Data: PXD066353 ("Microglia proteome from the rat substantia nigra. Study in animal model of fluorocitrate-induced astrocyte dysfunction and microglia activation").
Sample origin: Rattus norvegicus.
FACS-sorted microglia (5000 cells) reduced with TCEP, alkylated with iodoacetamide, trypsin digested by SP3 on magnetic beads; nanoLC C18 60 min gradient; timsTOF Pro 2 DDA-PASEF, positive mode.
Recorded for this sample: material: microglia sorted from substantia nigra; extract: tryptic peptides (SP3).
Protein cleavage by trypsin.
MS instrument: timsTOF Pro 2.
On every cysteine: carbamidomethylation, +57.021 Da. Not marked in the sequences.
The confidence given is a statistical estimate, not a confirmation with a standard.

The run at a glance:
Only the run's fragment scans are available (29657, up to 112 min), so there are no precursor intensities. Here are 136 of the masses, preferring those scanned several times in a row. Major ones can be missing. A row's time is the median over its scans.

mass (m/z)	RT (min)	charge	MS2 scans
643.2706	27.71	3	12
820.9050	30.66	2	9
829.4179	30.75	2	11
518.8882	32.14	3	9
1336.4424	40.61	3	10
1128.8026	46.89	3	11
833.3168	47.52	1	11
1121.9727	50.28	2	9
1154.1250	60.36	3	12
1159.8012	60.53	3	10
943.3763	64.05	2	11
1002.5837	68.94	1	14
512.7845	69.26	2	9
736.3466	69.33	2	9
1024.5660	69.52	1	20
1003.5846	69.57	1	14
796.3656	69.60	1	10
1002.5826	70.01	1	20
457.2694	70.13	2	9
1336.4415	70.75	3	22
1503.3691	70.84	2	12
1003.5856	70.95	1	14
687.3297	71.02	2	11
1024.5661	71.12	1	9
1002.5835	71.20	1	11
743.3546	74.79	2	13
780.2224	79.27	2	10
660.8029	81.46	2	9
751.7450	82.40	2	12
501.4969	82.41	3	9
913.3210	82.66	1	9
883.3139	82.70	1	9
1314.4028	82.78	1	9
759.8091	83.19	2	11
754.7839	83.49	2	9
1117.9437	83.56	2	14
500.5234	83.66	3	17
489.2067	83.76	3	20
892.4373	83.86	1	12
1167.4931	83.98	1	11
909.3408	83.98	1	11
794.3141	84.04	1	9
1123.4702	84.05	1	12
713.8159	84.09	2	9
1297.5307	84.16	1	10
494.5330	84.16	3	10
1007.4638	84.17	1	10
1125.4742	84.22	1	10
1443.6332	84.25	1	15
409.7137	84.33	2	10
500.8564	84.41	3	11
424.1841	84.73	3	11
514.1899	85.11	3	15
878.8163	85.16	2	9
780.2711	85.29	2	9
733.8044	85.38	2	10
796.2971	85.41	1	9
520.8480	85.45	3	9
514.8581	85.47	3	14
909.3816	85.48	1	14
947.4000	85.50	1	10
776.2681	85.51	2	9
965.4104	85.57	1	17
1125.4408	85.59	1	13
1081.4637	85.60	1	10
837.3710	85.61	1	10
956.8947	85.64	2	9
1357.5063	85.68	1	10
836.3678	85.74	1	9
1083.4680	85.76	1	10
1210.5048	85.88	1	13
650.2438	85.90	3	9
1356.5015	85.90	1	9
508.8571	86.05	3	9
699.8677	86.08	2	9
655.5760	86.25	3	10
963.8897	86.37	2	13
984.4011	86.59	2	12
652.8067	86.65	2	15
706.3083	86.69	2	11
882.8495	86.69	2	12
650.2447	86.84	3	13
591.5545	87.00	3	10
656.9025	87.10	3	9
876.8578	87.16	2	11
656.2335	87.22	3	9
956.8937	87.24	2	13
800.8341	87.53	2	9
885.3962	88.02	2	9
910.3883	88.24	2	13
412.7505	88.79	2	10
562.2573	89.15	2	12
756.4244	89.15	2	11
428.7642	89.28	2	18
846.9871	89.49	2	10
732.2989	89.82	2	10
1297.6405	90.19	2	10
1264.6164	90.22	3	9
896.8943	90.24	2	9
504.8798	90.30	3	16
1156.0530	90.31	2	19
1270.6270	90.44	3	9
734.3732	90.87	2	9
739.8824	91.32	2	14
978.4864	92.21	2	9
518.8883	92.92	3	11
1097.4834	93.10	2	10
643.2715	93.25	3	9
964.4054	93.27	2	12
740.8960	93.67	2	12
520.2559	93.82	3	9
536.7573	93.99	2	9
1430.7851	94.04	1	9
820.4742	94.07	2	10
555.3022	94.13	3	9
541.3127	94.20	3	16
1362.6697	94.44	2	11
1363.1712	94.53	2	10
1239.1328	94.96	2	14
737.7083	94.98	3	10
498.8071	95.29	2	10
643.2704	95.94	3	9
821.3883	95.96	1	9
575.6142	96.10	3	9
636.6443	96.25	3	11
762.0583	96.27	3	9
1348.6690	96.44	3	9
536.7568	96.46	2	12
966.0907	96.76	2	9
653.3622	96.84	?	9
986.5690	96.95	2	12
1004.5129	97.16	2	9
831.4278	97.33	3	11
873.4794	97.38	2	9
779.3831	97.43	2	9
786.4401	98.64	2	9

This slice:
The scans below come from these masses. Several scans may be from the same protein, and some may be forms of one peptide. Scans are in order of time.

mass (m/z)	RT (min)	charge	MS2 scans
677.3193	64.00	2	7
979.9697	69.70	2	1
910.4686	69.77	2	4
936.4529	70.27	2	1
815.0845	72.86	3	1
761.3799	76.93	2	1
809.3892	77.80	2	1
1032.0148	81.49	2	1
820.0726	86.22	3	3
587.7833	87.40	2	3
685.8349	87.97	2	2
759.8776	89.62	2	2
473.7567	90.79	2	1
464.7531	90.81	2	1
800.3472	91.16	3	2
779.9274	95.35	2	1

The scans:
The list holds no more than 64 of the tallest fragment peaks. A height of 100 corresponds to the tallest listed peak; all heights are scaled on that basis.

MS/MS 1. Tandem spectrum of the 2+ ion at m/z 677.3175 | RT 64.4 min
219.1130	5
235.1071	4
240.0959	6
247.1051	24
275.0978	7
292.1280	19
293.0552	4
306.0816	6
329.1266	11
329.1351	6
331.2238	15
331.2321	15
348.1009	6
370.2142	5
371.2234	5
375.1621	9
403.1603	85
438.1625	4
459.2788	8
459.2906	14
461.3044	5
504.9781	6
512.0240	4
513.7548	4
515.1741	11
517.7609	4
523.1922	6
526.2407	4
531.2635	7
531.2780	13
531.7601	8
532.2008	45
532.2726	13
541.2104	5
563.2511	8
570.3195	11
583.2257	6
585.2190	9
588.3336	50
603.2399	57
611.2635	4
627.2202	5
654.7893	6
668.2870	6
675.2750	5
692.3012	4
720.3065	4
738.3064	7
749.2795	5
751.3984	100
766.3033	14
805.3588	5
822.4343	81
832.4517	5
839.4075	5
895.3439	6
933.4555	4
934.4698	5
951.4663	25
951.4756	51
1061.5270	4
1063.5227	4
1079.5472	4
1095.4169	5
Peak identities:
m/z 331.2321: y3
m/z 459.2906: y4
m/z 588.3336: y5
m/z 751.3984: y6
m/z 822.4343: y7
m/z 951.4756: y8
m/z 403.1603: b3
m/z 532.2008: b4
m/z 603.2399: b5
m/z 766.3033: b6
m/z 895.3439: b7
m/z 570.3195: y5-H2O
m/z 933.4555: y8-H2O
m/z 1061.5270: y9-H2O
m/z 531.2635: y9-H2O 2+
m/z 531.7601: y9-NH3 2+
m/z 515.1741: b4-NH3
m/z 749.2795: b6-NH3
m/z 247.1051: a2
m/z 375.1621: a3
m/z 738.3064: a6
m/z 235.1071: int AY
m/z 292.1280: int YQ
Hits:
1. [Gln->pyro-Glu]-QYQEAYEQALK (almost certain)
From: Annexin A3 (Anxa3, P14669)

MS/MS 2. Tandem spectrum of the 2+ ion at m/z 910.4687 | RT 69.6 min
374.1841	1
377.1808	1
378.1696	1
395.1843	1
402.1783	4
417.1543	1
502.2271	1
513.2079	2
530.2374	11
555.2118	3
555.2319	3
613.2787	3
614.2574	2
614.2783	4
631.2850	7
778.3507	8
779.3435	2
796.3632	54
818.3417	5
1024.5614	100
Peak identities: nothing assigned
Hits: no confident match

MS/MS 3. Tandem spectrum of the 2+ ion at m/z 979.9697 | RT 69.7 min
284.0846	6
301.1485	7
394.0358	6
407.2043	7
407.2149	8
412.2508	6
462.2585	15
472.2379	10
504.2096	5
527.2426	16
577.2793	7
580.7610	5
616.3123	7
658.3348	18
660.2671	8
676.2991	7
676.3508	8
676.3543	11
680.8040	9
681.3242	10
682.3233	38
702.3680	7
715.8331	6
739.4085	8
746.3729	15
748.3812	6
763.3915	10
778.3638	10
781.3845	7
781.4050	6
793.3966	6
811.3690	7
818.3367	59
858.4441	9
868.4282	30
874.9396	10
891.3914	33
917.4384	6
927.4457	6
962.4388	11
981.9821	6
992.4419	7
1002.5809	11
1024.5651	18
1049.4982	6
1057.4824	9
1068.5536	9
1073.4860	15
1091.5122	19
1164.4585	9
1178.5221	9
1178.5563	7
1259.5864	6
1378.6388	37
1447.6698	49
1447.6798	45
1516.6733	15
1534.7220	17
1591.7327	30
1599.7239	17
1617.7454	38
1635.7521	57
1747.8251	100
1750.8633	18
Peak identities:
m/z 407.2149: y4
m/z 682.3233: y7
m/z 781.3845: y8
m/z 868.4282: y9
m/z 1068.5536: y11
m/z 504.2096: b5
m/z 891.3914: b9
m/z 992.4419: b10
m/z 1091.5122: b11
m/z 1178.5221: b12
m/z 1378.6388: b14
m/z 763.3915: y8-H2O
m/z 660.2671: b7-H2O
m/z 1073.4860: b11-H2O
m/z 1259.5864: b13-H2O
m/z 1447.6698: b15-H2O
m/z 1534.7220: b16-H2O
m/z 1635.7521: b17-H2O
Hits:
1. MSGDLSSNVTVSVTSSTISS (highly likely)
From: Keratin, type II cytoskeletal 2 epidermal (KRT2, P35908, Homo sapiens) (or a close relative), a common contaminant

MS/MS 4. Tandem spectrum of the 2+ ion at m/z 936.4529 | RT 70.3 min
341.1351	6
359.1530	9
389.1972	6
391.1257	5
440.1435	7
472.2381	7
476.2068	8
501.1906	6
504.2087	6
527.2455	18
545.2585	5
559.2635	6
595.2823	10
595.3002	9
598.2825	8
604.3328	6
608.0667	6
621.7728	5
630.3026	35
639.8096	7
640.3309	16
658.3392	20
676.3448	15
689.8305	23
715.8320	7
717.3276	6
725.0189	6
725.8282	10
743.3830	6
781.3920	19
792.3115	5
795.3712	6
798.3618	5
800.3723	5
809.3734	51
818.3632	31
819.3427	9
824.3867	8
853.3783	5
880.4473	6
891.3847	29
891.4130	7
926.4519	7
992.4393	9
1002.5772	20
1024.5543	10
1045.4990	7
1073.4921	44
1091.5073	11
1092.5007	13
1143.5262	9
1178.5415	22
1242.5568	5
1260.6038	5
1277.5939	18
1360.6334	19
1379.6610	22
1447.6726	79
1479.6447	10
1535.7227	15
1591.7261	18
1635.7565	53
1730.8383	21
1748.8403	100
Relative to scan 3, the neutral mass is about 87.03 Da lighter. Shared peaks include scan 3's b5, b9, b10, b11 and b12. Shifted by that mass: that scan's y7 to 595.3002 (y6 here), y9 to 781.3920 (y8 here).
Peak identities:
m/z 595.3002: y6
m/z 781.3920: y8
m/z 880.4473: y9
m/z 391.1257: b4
m/z 504.2087: b5
m/z 792.3115: b8
m/z 891.3847: b9
m/z 992.4393: b10
m/z 1091.5073: b11
m/z 1178.5415: b12
m/z 1277.5939: b13
m/z 389.1972: y4-H2O
m/z 676.3448: y7-H2O
m/z 1073.4921: b11-H2O
m/z 1360.6334: b14-H2O
m/z 1447.6726: b15-H2O
m/z 1635.7565: b17-H2O
m/z 1748.8403: b18-H2O
Hits:
1. MSGDLSSNVTVSVTSSTIS (highly likely)
From: Keratin, type II cytoskeletal 2 epidermal (KRT2, P35908, Homo sapiens) (or a close relative), a common contaminant

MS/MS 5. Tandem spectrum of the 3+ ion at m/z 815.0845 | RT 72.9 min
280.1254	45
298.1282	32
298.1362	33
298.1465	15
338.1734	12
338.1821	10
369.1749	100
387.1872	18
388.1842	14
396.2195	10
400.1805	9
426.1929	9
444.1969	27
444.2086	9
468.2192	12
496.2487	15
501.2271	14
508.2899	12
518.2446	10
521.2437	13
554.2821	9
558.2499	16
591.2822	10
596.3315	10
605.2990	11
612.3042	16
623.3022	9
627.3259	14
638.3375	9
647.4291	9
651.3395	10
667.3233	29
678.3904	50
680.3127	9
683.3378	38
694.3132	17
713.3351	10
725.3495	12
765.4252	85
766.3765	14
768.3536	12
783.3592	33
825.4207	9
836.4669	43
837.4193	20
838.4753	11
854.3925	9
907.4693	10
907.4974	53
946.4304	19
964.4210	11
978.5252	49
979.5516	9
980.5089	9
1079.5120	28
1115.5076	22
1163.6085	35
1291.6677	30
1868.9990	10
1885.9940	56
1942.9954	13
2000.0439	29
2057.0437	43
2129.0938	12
Peak identities:
m/z 338.1821: y2
m/z 508.2899: y4
m/z 678.3904: y6
m/z 765.4252: y7
m/z 836.4669: y8
m/z 907.4974: y9
m/z 978.5252: y10
m/z 1163.6085: y13
m/z 1291.6677: y15
m/z 1885.9940: y23
m/z 1942.9954: y24
m/z 2000.0439: y25
m/z 2057.0437: y26
m/z 387.1872: b4
m/z 444.2086: b5
m/z 501.2271: b6
m/z 558.2499: b7
m/z 783.3592: b10
m/z 854.3925: b11
m/z 298.1362: b3-H2O
m/z 369.1749: b4-H2O
m/z 426.1929: b5-H2O
m/z 694.3132: b9-H2O
Hits:
1. [Acetyl]-ATTAGGGPGAAAGAVGAGGAAAASGLAVYR (almost certain)
From: SWI/SNF related, matrix associated, actin dependent regulator of chromatin, subfamily c, member 1 (Predicted), isoform CRA_a (Smarcc1, A6I3D4)

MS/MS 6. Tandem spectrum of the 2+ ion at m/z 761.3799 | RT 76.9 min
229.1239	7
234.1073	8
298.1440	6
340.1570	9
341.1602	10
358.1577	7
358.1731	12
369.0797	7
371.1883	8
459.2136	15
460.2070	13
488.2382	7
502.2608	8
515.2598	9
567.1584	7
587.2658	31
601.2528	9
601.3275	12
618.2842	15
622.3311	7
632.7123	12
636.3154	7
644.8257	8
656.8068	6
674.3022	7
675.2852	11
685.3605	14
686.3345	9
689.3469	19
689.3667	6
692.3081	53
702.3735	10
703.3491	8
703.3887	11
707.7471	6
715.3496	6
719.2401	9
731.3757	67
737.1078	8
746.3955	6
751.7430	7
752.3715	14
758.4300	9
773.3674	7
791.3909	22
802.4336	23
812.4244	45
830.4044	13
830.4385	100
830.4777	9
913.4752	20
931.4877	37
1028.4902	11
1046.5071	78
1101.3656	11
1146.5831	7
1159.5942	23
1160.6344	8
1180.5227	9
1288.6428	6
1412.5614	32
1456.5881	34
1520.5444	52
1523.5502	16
Peak identities:
m/z 234.1073: y2
m/z 692.3081: y6
m/z 791.3909: y7
m/z 358.1731: b3
m/z 618.2842: b5
m/z 731.3757: b6
m/z 830.4385: b7
m/z 931.4877: b8
m/z 1046.5071: b9
m/z 1159.5942: b10
m/z 1288.6428: b11
m/z 459.2136: y4-NH3
m/z 674.3022: y6-H2O
m/z 675.2852: y6-NH3
m/z 773.3674: y7-H2O
m/z 1146.5831: y10-H2O
m/z 340.1570: b3-H2O
m/z 601.2528: b5-NH3
m/z 812.4244: b7-H2O
m/z 913.4752: b8-H2O
m/z 1028.4902: b9-H2O
m/z 752.3715: parent-H2O 2+
m/z 358.1577: int DLE
m/z 502.2608: int QPYL
m/z 689.3469: int PYLVTD
Hits:
1. QTQPYLVTDLEQS (almost certain)
From: Apoptosis-associated speck-like protein containing a CARD (Pycard, Q8CHK8)

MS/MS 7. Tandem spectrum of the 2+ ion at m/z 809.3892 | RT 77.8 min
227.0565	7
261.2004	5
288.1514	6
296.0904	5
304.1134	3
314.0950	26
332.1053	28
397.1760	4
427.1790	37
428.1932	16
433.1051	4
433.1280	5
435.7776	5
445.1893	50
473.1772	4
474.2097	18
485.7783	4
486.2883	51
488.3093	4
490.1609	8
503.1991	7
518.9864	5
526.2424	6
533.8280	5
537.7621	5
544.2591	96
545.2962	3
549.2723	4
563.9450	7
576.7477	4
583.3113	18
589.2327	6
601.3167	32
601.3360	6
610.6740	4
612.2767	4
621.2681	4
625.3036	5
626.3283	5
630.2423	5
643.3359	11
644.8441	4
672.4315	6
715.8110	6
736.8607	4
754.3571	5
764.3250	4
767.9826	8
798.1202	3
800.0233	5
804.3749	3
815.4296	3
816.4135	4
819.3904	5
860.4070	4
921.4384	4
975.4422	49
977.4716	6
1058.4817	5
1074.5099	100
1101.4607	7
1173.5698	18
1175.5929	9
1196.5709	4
Peak identities:
m/z 486.2883: y4
m/z 601.3167: y5
m/z 815.4296: y7
m/z 975.4422: y8
m/z 1074.5099: y9
m/z 537.7621: y9 2+
m/z 1173.5698: y10
m/z 332.1053: b3
m/z 445.1893: b4
m/z 544.2591: b5
m/z 643.3359: b6
m/z 583.3113: y5-H2O
m/z 314.0950: b3-H2O
m/z 427.1790: b4-H2O
m/z 526.2424: b5-H2O
m/z 304.1134: a3
m/z 490.1609: int CDVD
Hits:
1. [Acetyl]-SDSLVVCDVDPELK (almost certain)
From: Glia maturation factor gamma (Gmfg, Q80T18)

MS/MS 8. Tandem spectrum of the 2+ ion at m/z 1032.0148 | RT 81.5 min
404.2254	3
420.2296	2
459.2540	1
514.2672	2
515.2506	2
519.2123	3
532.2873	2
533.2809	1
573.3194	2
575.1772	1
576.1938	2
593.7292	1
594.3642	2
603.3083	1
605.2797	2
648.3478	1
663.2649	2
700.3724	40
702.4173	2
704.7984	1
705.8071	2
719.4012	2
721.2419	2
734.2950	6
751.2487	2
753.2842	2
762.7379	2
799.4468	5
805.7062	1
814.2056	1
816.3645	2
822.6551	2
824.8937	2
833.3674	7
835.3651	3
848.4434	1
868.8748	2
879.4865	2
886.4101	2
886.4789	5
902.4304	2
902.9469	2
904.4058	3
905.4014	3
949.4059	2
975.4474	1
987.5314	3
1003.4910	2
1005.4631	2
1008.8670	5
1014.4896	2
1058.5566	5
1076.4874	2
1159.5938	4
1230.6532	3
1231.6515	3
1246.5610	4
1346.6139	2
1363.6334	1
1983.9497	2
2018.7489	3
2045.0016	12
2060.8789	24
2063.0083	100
Peak identities:
m/z 404.2254: y4
m/z 532.2873: y5
m/z 700.3724: y7
m/z 799.4468: y8
m/z 886.4789: y9
m/z 987.5314: y10
m/z 1058.5566: y11
m/z 1159.5938: y12
m/z 1230.6532: y13
m/z 975.4474: y20 2+
m/z 519.2123: b4
m/z 663.2649: b6
m/z 734.2950: b7
m/z 833.3674: b8
m/z 904.4058: b9
m/z 1005.4631: b10
m/z 1076.4874: b11
m/z 1363.6334: b14
m/z 514.2672: y5-H2O
m/z 515.2506: y5-NH3
m/z 886.4101: b9-H2O
m/z 1246.5610: b13-H2O
m/z 2063.0083: parent
m/z 905.4014: b9 isotope
m/z 1231.6515: y13 isotope
Hits:
1. IM[Oxidation]EESGAVATATSVPAQGTAR (almost certain)
From: Apoptosis-associated speck-like protein containing a CARD (Pycard, Q8CHK8)

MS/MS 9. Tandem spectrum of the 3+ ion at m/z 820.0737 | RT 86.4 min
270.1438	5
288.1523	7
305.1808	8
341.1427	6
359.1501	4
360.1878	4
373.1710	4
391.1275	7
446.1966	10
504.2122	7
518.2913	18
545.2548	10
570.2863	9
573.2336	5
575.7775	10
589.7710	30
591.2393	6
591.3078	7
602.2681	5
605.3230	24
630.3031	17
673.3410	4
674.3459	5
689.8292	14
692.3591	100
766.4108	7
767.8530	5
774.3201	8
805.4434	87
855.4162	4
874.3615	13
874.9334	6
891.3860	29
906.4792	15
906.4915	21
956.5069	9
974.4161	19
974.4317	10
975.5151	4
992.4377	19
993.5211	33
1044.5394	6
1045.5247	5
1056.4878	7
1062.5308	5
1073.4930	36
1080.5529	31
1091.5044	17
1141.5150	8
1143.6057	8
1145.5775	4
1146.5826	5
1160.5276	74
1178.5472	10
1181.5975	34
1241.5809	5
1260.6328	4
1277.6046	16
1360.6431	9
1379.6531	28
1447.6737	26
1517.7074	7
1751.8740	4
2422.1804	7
Relative to scan 3, this peptide measures about 499.27 Da heavier. Shared peaks include that scan's b5, b9, b10, b11 and b12. Shifted by that mass: that scan's y4 to 906.4915 (y9 here), y7 to 1181.5975 (y12 here).
Peak identities:
m/z 305.1808: y3
m/z 518.2913: y5
m/z 605.3230: y6
m/z 692.3591: y7
m/z 805.4434: y8
m/z 906.4915: y9
m/z 993.5211: y10
m/z 1080.5529: y11
m/z 1181.5975: y12
m/z 591.3078: y12 2+
m/z 391.1275: b4
m/z 504.2122: b5
m/z 591.2393: b6
m/z 891.3860: b9
m/z 992.4377: b10
m/z 1091.5044: b11
m/z 1178.5472: b12
m/z 1277.6046: b13
m/z 288.1523: y3-NH3
m/z 674.3459: y7-H2O
m/z 975.5151: y10-H2O
m/z 1062.5308: y11-H2O
m/z 573.2336: b6-H2O
m/z 774.3201: b8-H2O
m/z 874.3615: b9-NH3
m/z 974.4317: b10-H2O
m/z 1073.4930: b11-H2O
m/z 1160.5276: b12-H2O
m/z 1360.6431: b14-H2O
m/z 1447.6737: b15-H2O
m/z 373.1710: int SGDL
Hits:
1. MSGDLSSNVTVSVTSSTISSNVASK (almost certain)
From: Keratin, type II cytoskeletal 2 epidermal (KRT2, P35908, Homo sapiens) (or a close relative), a common contaminant

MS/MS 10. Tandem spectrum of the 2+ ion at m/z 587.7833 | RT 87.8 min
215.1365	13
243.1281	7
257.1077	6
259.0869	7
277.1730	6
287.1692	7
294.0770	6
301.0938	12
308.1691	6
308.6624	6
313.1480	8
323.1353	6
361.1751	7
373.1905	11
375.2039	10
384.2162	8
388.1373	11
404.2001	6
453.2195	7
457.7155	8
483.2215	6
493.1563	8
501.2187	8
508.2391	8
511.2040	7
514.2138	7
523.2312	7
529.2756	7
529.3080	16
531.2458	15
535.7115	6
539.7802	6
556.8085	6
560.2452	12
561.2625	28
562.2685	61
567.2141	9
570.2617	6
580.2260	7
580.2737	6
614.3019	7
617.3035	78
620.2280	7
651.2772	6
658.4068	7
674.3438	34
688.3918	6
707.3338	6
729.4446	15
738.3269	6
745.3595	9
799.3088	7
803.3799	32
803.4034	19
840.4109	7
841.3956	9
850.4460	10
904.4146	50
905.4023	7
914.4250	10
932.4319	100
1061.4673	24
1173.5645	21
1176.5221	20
Peak identities:
m/z 375.2039: y3
m/z 561.2625: y5
m/z 674.3438: y6
m/z 803.3799: y7
m/z 932.4319: y8
m/z 1061.4673: y9
m/z 531.2458: y9 2+
m/z 501.2187: b4
m/z 614.3019: b5
m/z 914.4250: y8-H2O
m/z 457.7155: y8-H2O 2+
m/z 215.1365: a2
m/z 388.1373: int EEE
Hits:
1. IEEELGEEAR (almost certain)
From: Gamma-enolase (Eno2, P07323)

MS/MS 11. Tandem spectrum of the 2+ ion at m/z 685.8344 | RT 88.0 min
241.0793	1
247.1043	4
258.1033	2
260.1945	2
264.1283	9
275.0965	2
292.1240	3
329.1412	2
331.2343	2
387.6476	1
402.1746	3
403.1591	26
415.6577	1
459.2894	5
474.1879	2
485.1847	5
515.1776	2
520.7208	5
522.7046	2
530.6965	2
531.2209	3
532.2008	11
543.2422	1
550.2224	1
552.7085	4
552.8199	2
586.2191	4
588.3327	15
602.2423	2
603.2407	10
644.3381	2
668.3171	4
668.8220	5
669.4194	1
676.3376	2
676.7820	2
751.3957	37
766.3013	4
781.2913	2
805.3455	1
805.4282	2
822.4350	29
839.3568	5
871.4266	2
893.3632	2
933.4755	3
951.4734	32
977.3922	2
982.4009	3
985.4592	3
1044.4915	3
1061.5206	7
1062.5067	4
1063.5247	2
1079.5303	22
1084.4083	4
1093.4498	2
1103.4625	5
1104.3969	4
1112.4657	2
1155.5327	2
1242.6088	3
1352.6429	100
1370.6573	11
Compared with scan 1, the neutral mass is about 17.03 Da heavier. The peaks in common include that scan's y3, y4, y5, y6, y7 and y8.
Peak identities:
m/z 260.1945: y2
m/z 331.2343: y3
m/z 459.2894: y4
m/z 588.3327: y5
m/z 751.3957: y6
m/z 822.4350: y7
m/z 951.4734: y8
m/z 1079.5303: y9
m/z 1242.6088: y10
m/z 292.1240: b2
m/z 933.4755: y8-H2O
m/z 1061.5206: y9-H2O
m/z 1062.5067: y9-NH3
m/z 402.1746: b3-H2O
m/z 403.1591: b3-NH3
m/z 531.2209: b4-H2O
m/z 532.2008: b4-NH3
m/z 603.2407: b5-NH3
m/z 766.3013: b6-NH3
m/z 1093.4498: b9-H2O
m/z 1370.6573: parent
m/z 329.1412: int QEA
Hits:
1. QYQEAYEQALK (almost certain)
From: Annexin A3 (Anxa3, P14669)

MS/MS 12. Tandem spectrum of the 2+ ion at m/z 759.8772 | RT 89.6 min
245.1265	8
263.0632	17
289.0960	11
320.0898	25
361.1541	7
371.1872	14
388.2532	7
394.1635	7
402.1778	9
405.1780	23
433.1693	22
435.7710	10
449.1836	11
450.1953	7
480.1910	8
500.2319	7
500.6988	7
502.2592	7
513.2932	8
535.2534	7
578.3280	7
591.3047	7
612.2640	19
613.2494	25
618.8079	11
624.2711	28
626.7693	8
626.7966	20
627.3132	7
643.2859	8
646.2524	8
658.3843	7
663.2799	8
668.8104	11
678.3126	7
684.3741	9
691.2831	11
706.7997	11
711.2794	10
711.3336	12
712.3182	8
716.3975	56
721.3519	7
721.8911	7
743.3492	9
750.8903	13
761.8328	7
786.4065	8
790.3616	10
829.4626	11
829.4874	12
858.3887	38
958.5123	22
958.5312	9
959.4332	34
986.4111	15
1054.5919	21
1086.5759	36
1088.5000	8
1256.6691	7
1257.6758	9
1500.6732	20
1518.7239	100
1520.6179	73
Peak identities:
m/z 388.2532: y3
m/z 716.3975: y6
m/z 829.4874: y7
m/z 958.5123: y8
m/z 1086.5759: y9
m/z 1256.6691: y11
m/z 320.0898: b3
m/z 433.1693: b4
m/z 986.4111: b9-NH3
m/z 405.1780: a4
m/z 1257.6758: y11 isotope
Hits:
1. DM[Oxidation]GIQELAEQLQK (almost certain)
From: Apoptosis-associated speck-like protein containing a CARD (Pycard, Q8CHK8)

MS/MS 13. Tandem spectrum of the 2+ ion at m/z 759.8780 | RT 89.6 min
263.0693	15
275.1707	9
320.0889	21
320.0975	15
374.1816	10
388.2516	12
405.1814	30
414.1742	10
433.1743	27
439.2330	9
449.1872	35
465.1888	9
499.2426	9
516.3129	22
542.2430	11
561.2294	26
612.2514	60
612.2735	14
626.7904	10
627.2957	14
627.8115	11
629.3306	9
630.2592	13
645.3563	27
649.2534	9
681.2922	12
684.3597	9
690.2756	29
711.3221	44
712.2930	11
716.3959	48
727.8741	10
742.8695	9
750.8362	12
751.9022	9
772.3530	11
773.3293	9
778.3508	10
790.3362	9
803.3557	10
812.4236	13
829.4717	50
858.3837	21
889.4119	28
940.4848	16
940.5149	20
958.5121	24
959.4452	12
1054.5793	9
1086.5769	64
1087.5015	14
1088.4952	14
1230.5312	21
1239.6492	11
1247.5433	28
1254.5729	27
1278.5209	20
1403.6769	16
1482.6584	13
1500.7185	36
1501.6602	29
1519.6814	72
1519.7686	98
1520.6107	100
Same precursor as scan 12 and at about the same time. The peaks in common include scan 12's b3, b4, y3, y6, y7, y8 and y9.
Peak identities:
m/z 275.1707: y2
m/z 388.2516: y3
m/z 516.3129: y4
m/z 645.3563: y5
m/z 716.3959: y6
m/z 829.4717: y7
m/z 958.5121: y8
m/z 1086.5769: y9
m/z 263.0693: b2
m/z 320.0889: b3
m/z 433.1743: b4
m/z 561.2294: b5
m/z 690.2756: b6
m/z 803.3557: b7
m/z 940.5149: y8-H2O
m/z 1239.6492: y11-NH3
m/z 405.1814: a4
m/z 727.8741: parent-CH4SO 2+
Hits:
1. DM[Oxidation]GIQELAEQLQK (almost certain)
From: Apoptosis-associated speck-like protein containing a CARD (Pycard, Q8CHK8)

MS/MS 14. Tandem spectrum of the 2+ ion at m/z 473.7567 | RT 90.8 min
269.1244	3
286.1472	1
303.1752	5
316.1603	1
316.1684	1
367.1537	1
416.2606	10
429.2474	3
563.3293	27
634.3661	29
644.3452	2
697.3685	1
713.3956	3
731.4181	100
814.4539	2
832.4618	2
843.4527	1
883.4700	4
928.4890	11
Peak identities:
m/z 303.1752: y3
m/z 416.2606: y4
m/z 563.3293: y5
m/z 634.3661: y6
m/z 731.4181: y7
m/z 832.4618: y8
m/z 644.3452: b6
m/z 286.1472: y3-NH3
m/z 814.4539: y8-H2O
m/z 697.3685: b7-H2O
m/z 429.2474: int PAFL
Hits:
1. NTPAFLAGR (almost certain)
From: Annexin A3 (Anxa3, P14669)

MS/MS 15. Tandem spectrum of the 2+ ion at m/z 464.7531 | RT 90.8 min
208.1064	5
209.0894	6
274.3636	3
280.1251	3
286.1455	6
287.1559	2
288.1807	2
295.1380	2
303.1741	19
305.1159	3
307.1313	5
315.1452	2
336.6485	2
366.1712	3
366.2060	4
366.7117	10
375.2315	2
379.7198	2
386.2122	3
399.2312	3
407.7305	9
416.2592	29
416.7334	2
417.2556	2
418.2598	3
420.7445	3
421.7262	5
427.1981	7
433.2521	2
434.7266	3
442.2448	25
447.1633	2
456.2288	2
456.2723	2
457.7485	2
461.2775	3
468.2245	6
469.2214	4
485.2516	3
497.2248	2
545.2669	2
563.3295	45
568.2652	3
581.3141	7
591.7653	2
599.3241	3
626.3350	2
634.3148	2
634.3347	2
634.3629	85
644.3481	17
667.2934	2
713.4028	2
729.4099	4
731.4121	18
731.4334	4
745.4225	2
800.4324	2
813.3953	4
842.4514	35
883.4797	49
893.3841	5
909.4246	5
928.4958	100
Against scan 14, the neutral mass is about 18.01 Da lighter. Shared peaks include scan 14's y3, y4, y5, y6 and y7. Shifted by that mass: scan 14's b6 to 626.3350.
Peak identities:
m/z 303.1741: y3
m/z 416.2592: y4
m/z 563.3295: y5
m/z 634.3629: y6
m/z 731.4121: y7
m/z 366.2060: y7 2+
m/z 407.7305: y8 2+
m/z 295.1380: b3
m/z 366.1712: b4
m/z 626.3350: b6
m/z 286.1455: y3-NH3
m/z 399.2312: y4-NH3
m/z 456.2288: parent-NH3 2+
m/z 928.4958: parent
Hits:
1. NT[Dehydrated]PAFLAGR (highly likely)
From: Annexin A3 (Anxa3, P14669)

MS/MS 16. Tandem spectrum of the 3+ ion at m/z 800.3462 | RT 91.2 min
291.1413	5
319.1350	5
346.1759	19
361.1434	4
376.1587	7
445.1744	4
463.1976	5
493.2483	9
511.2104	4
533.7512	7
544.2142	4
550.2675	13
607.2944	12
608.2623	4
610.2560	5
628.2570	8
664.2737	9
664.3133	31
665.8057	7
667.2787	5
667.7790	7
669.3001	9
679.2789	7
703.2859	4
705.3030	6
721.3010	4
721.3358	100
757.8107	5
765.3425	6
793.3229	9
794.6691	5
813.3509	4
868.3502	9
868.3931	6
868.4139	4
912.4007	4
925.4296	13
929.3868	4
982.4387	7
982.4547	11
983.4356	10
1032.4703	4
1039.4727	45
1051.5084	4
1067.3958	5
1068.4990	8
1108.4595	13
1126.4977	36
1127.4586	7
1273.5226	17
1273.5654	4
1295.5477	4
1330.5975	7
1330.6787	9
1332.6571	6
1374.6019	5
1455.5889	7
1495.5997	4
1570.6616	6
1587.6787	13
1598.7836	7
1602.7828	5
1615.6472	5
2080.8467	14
Peak identities:
m/z 493.2483: y5
m/z 550.2675: y6
m/z 607.2944: y7
m/z 664.3133: y8
m/z 721.3358: y9
m/z 868.4139: y10
m/z 925.4296: y11
m/z 982.4547: y12
m/z 1039.4727: y13
m/z 1126.4977: y14
m/z 1273.5654: y15
m/z 1330.5975: y16
m/z 665.8057: y16 2+
m/z 868.3931: y21 2+
m/z 2080.8467: y26
m/z 319.1350: b4
m/z 376.1587: b5
m/z 664.2737: b9
m/z 868.3502: b11
m/z 1273.5226: b16
m/z 757.8107: y19-NH3 2+
m/z 1570.6616: y20-H2O
m/z 793.3229: b10-H2O
m/z 1108.4595: b15-H2O
m/z 794.6691: parent-NH3 3+
Hits:
1. GGGFGGGSSFGGGSGFSGGGFGGGGFGGGR (almost certain)
From: Keratin, type II cytoskeletal 2 epidermal (KRT2, P35908, Homo sapiens) (or a close relative), a common contaminant

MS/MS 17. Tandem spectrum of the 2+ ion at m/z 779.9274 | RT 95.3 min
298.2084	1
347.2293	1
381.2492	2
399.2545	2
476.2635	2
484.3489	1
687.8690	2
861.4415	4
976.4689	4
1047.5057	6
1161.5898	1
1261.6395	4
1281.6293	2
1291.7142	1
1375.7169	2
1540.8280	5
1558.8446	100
Peak identities:
m/z 347.2293: y3
m/z 861.4415: y8
m/z 976.4689: y9
m/z 1047.5057: y10
m/z 1261.6395: y12
m/z 687.8690: y13 2+
m/z 298.2084: b3
m/z 399.2545: b4
m/z 381.2492: b4-H2O
m/z 1281.6293: b13-H2O
m/z 1558.8446: parent
Hits:
1. ALLTLADGGRDESLK (almost certain)
From: Annexin A3 (Anxa3, P14669)

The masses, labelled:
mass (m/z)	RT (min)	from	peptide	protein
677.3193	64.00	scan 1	[Gln->pyro-Glu]-QYQEAYEQALK	Anxa3
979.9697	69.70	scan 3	MSGDLSSNVTVSVTSSTISS	KRT2 of Homo sapiens (or a close relative), a contaminant
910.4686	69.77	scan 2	unknown	-
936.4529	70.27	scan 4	MSGDLSSNVTVSVTSSTIS	KRT2 of Homo sapiens (or a close relative), a contaminant
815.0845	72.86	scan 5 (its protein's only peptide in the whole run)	[Acetyl]-ATTAGGGPGAAAGAVGAGGAAAASGLAVYR	Smarcc1 (rests on one peptide)
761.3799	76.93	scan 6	QTQPYLVTDLEQS	Pycard
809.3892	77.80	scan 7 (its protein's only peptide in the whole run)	[Acetyl]-SDSLVVCDVDPELK	Gmfg (rests on one peptide)
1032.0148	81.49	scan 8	IM[Oxidation]EESGAVATATSVPAQGTAR	Pycard
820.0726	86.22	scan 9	MSGDLSSNVTVSVTSSTISSNVASK	KRT2 of Homo sapiens (or a close relative), a contaminant
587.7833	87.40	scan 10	IEEELGEEAR	Eno2
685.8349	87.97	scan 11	QYQEAYEQALK	Anxa3
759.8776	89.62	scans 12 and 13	DM[Oxidation]GIQELAEQLQK	Pycard
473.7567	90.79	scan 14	NTPAFLAGR	Anxa3
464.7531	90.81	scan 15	NT[Dehydrated]PAFLAGR	Anxa3
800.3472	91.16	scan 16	GGGFGGGSSFGGGSGFSGGGFGGGGFGGGR	KRT2 of Homo sapiens (or a close relative), a contaminant
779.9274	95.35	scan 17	ALLTLADGGRDESLK	Anxa3

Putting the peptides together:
- Scans 1, 11, 14, 15 and 17: 3 peptides of Annexin A3 (Anxa3, P14669). These scans cover residues 60-70, 156-170 and 250-258 of its 324 residues.
- Scans 3, 4, 9 and 16: 4 peptides of Keratin, type II cytoskeletal 2 epidermal (KRT2, P35908, Homo sapiens), a common contaminant. These scans cover residues 93-122 and 491-515 of its 639 residues.
- Scans 6, 8, 12 and 13: 3 peptides of Apoptosis-associated speck-like protein containing a CARD (Pycard, Q8CHK8). These scans cover residues 75-108 and 181-193 of its 193 residues.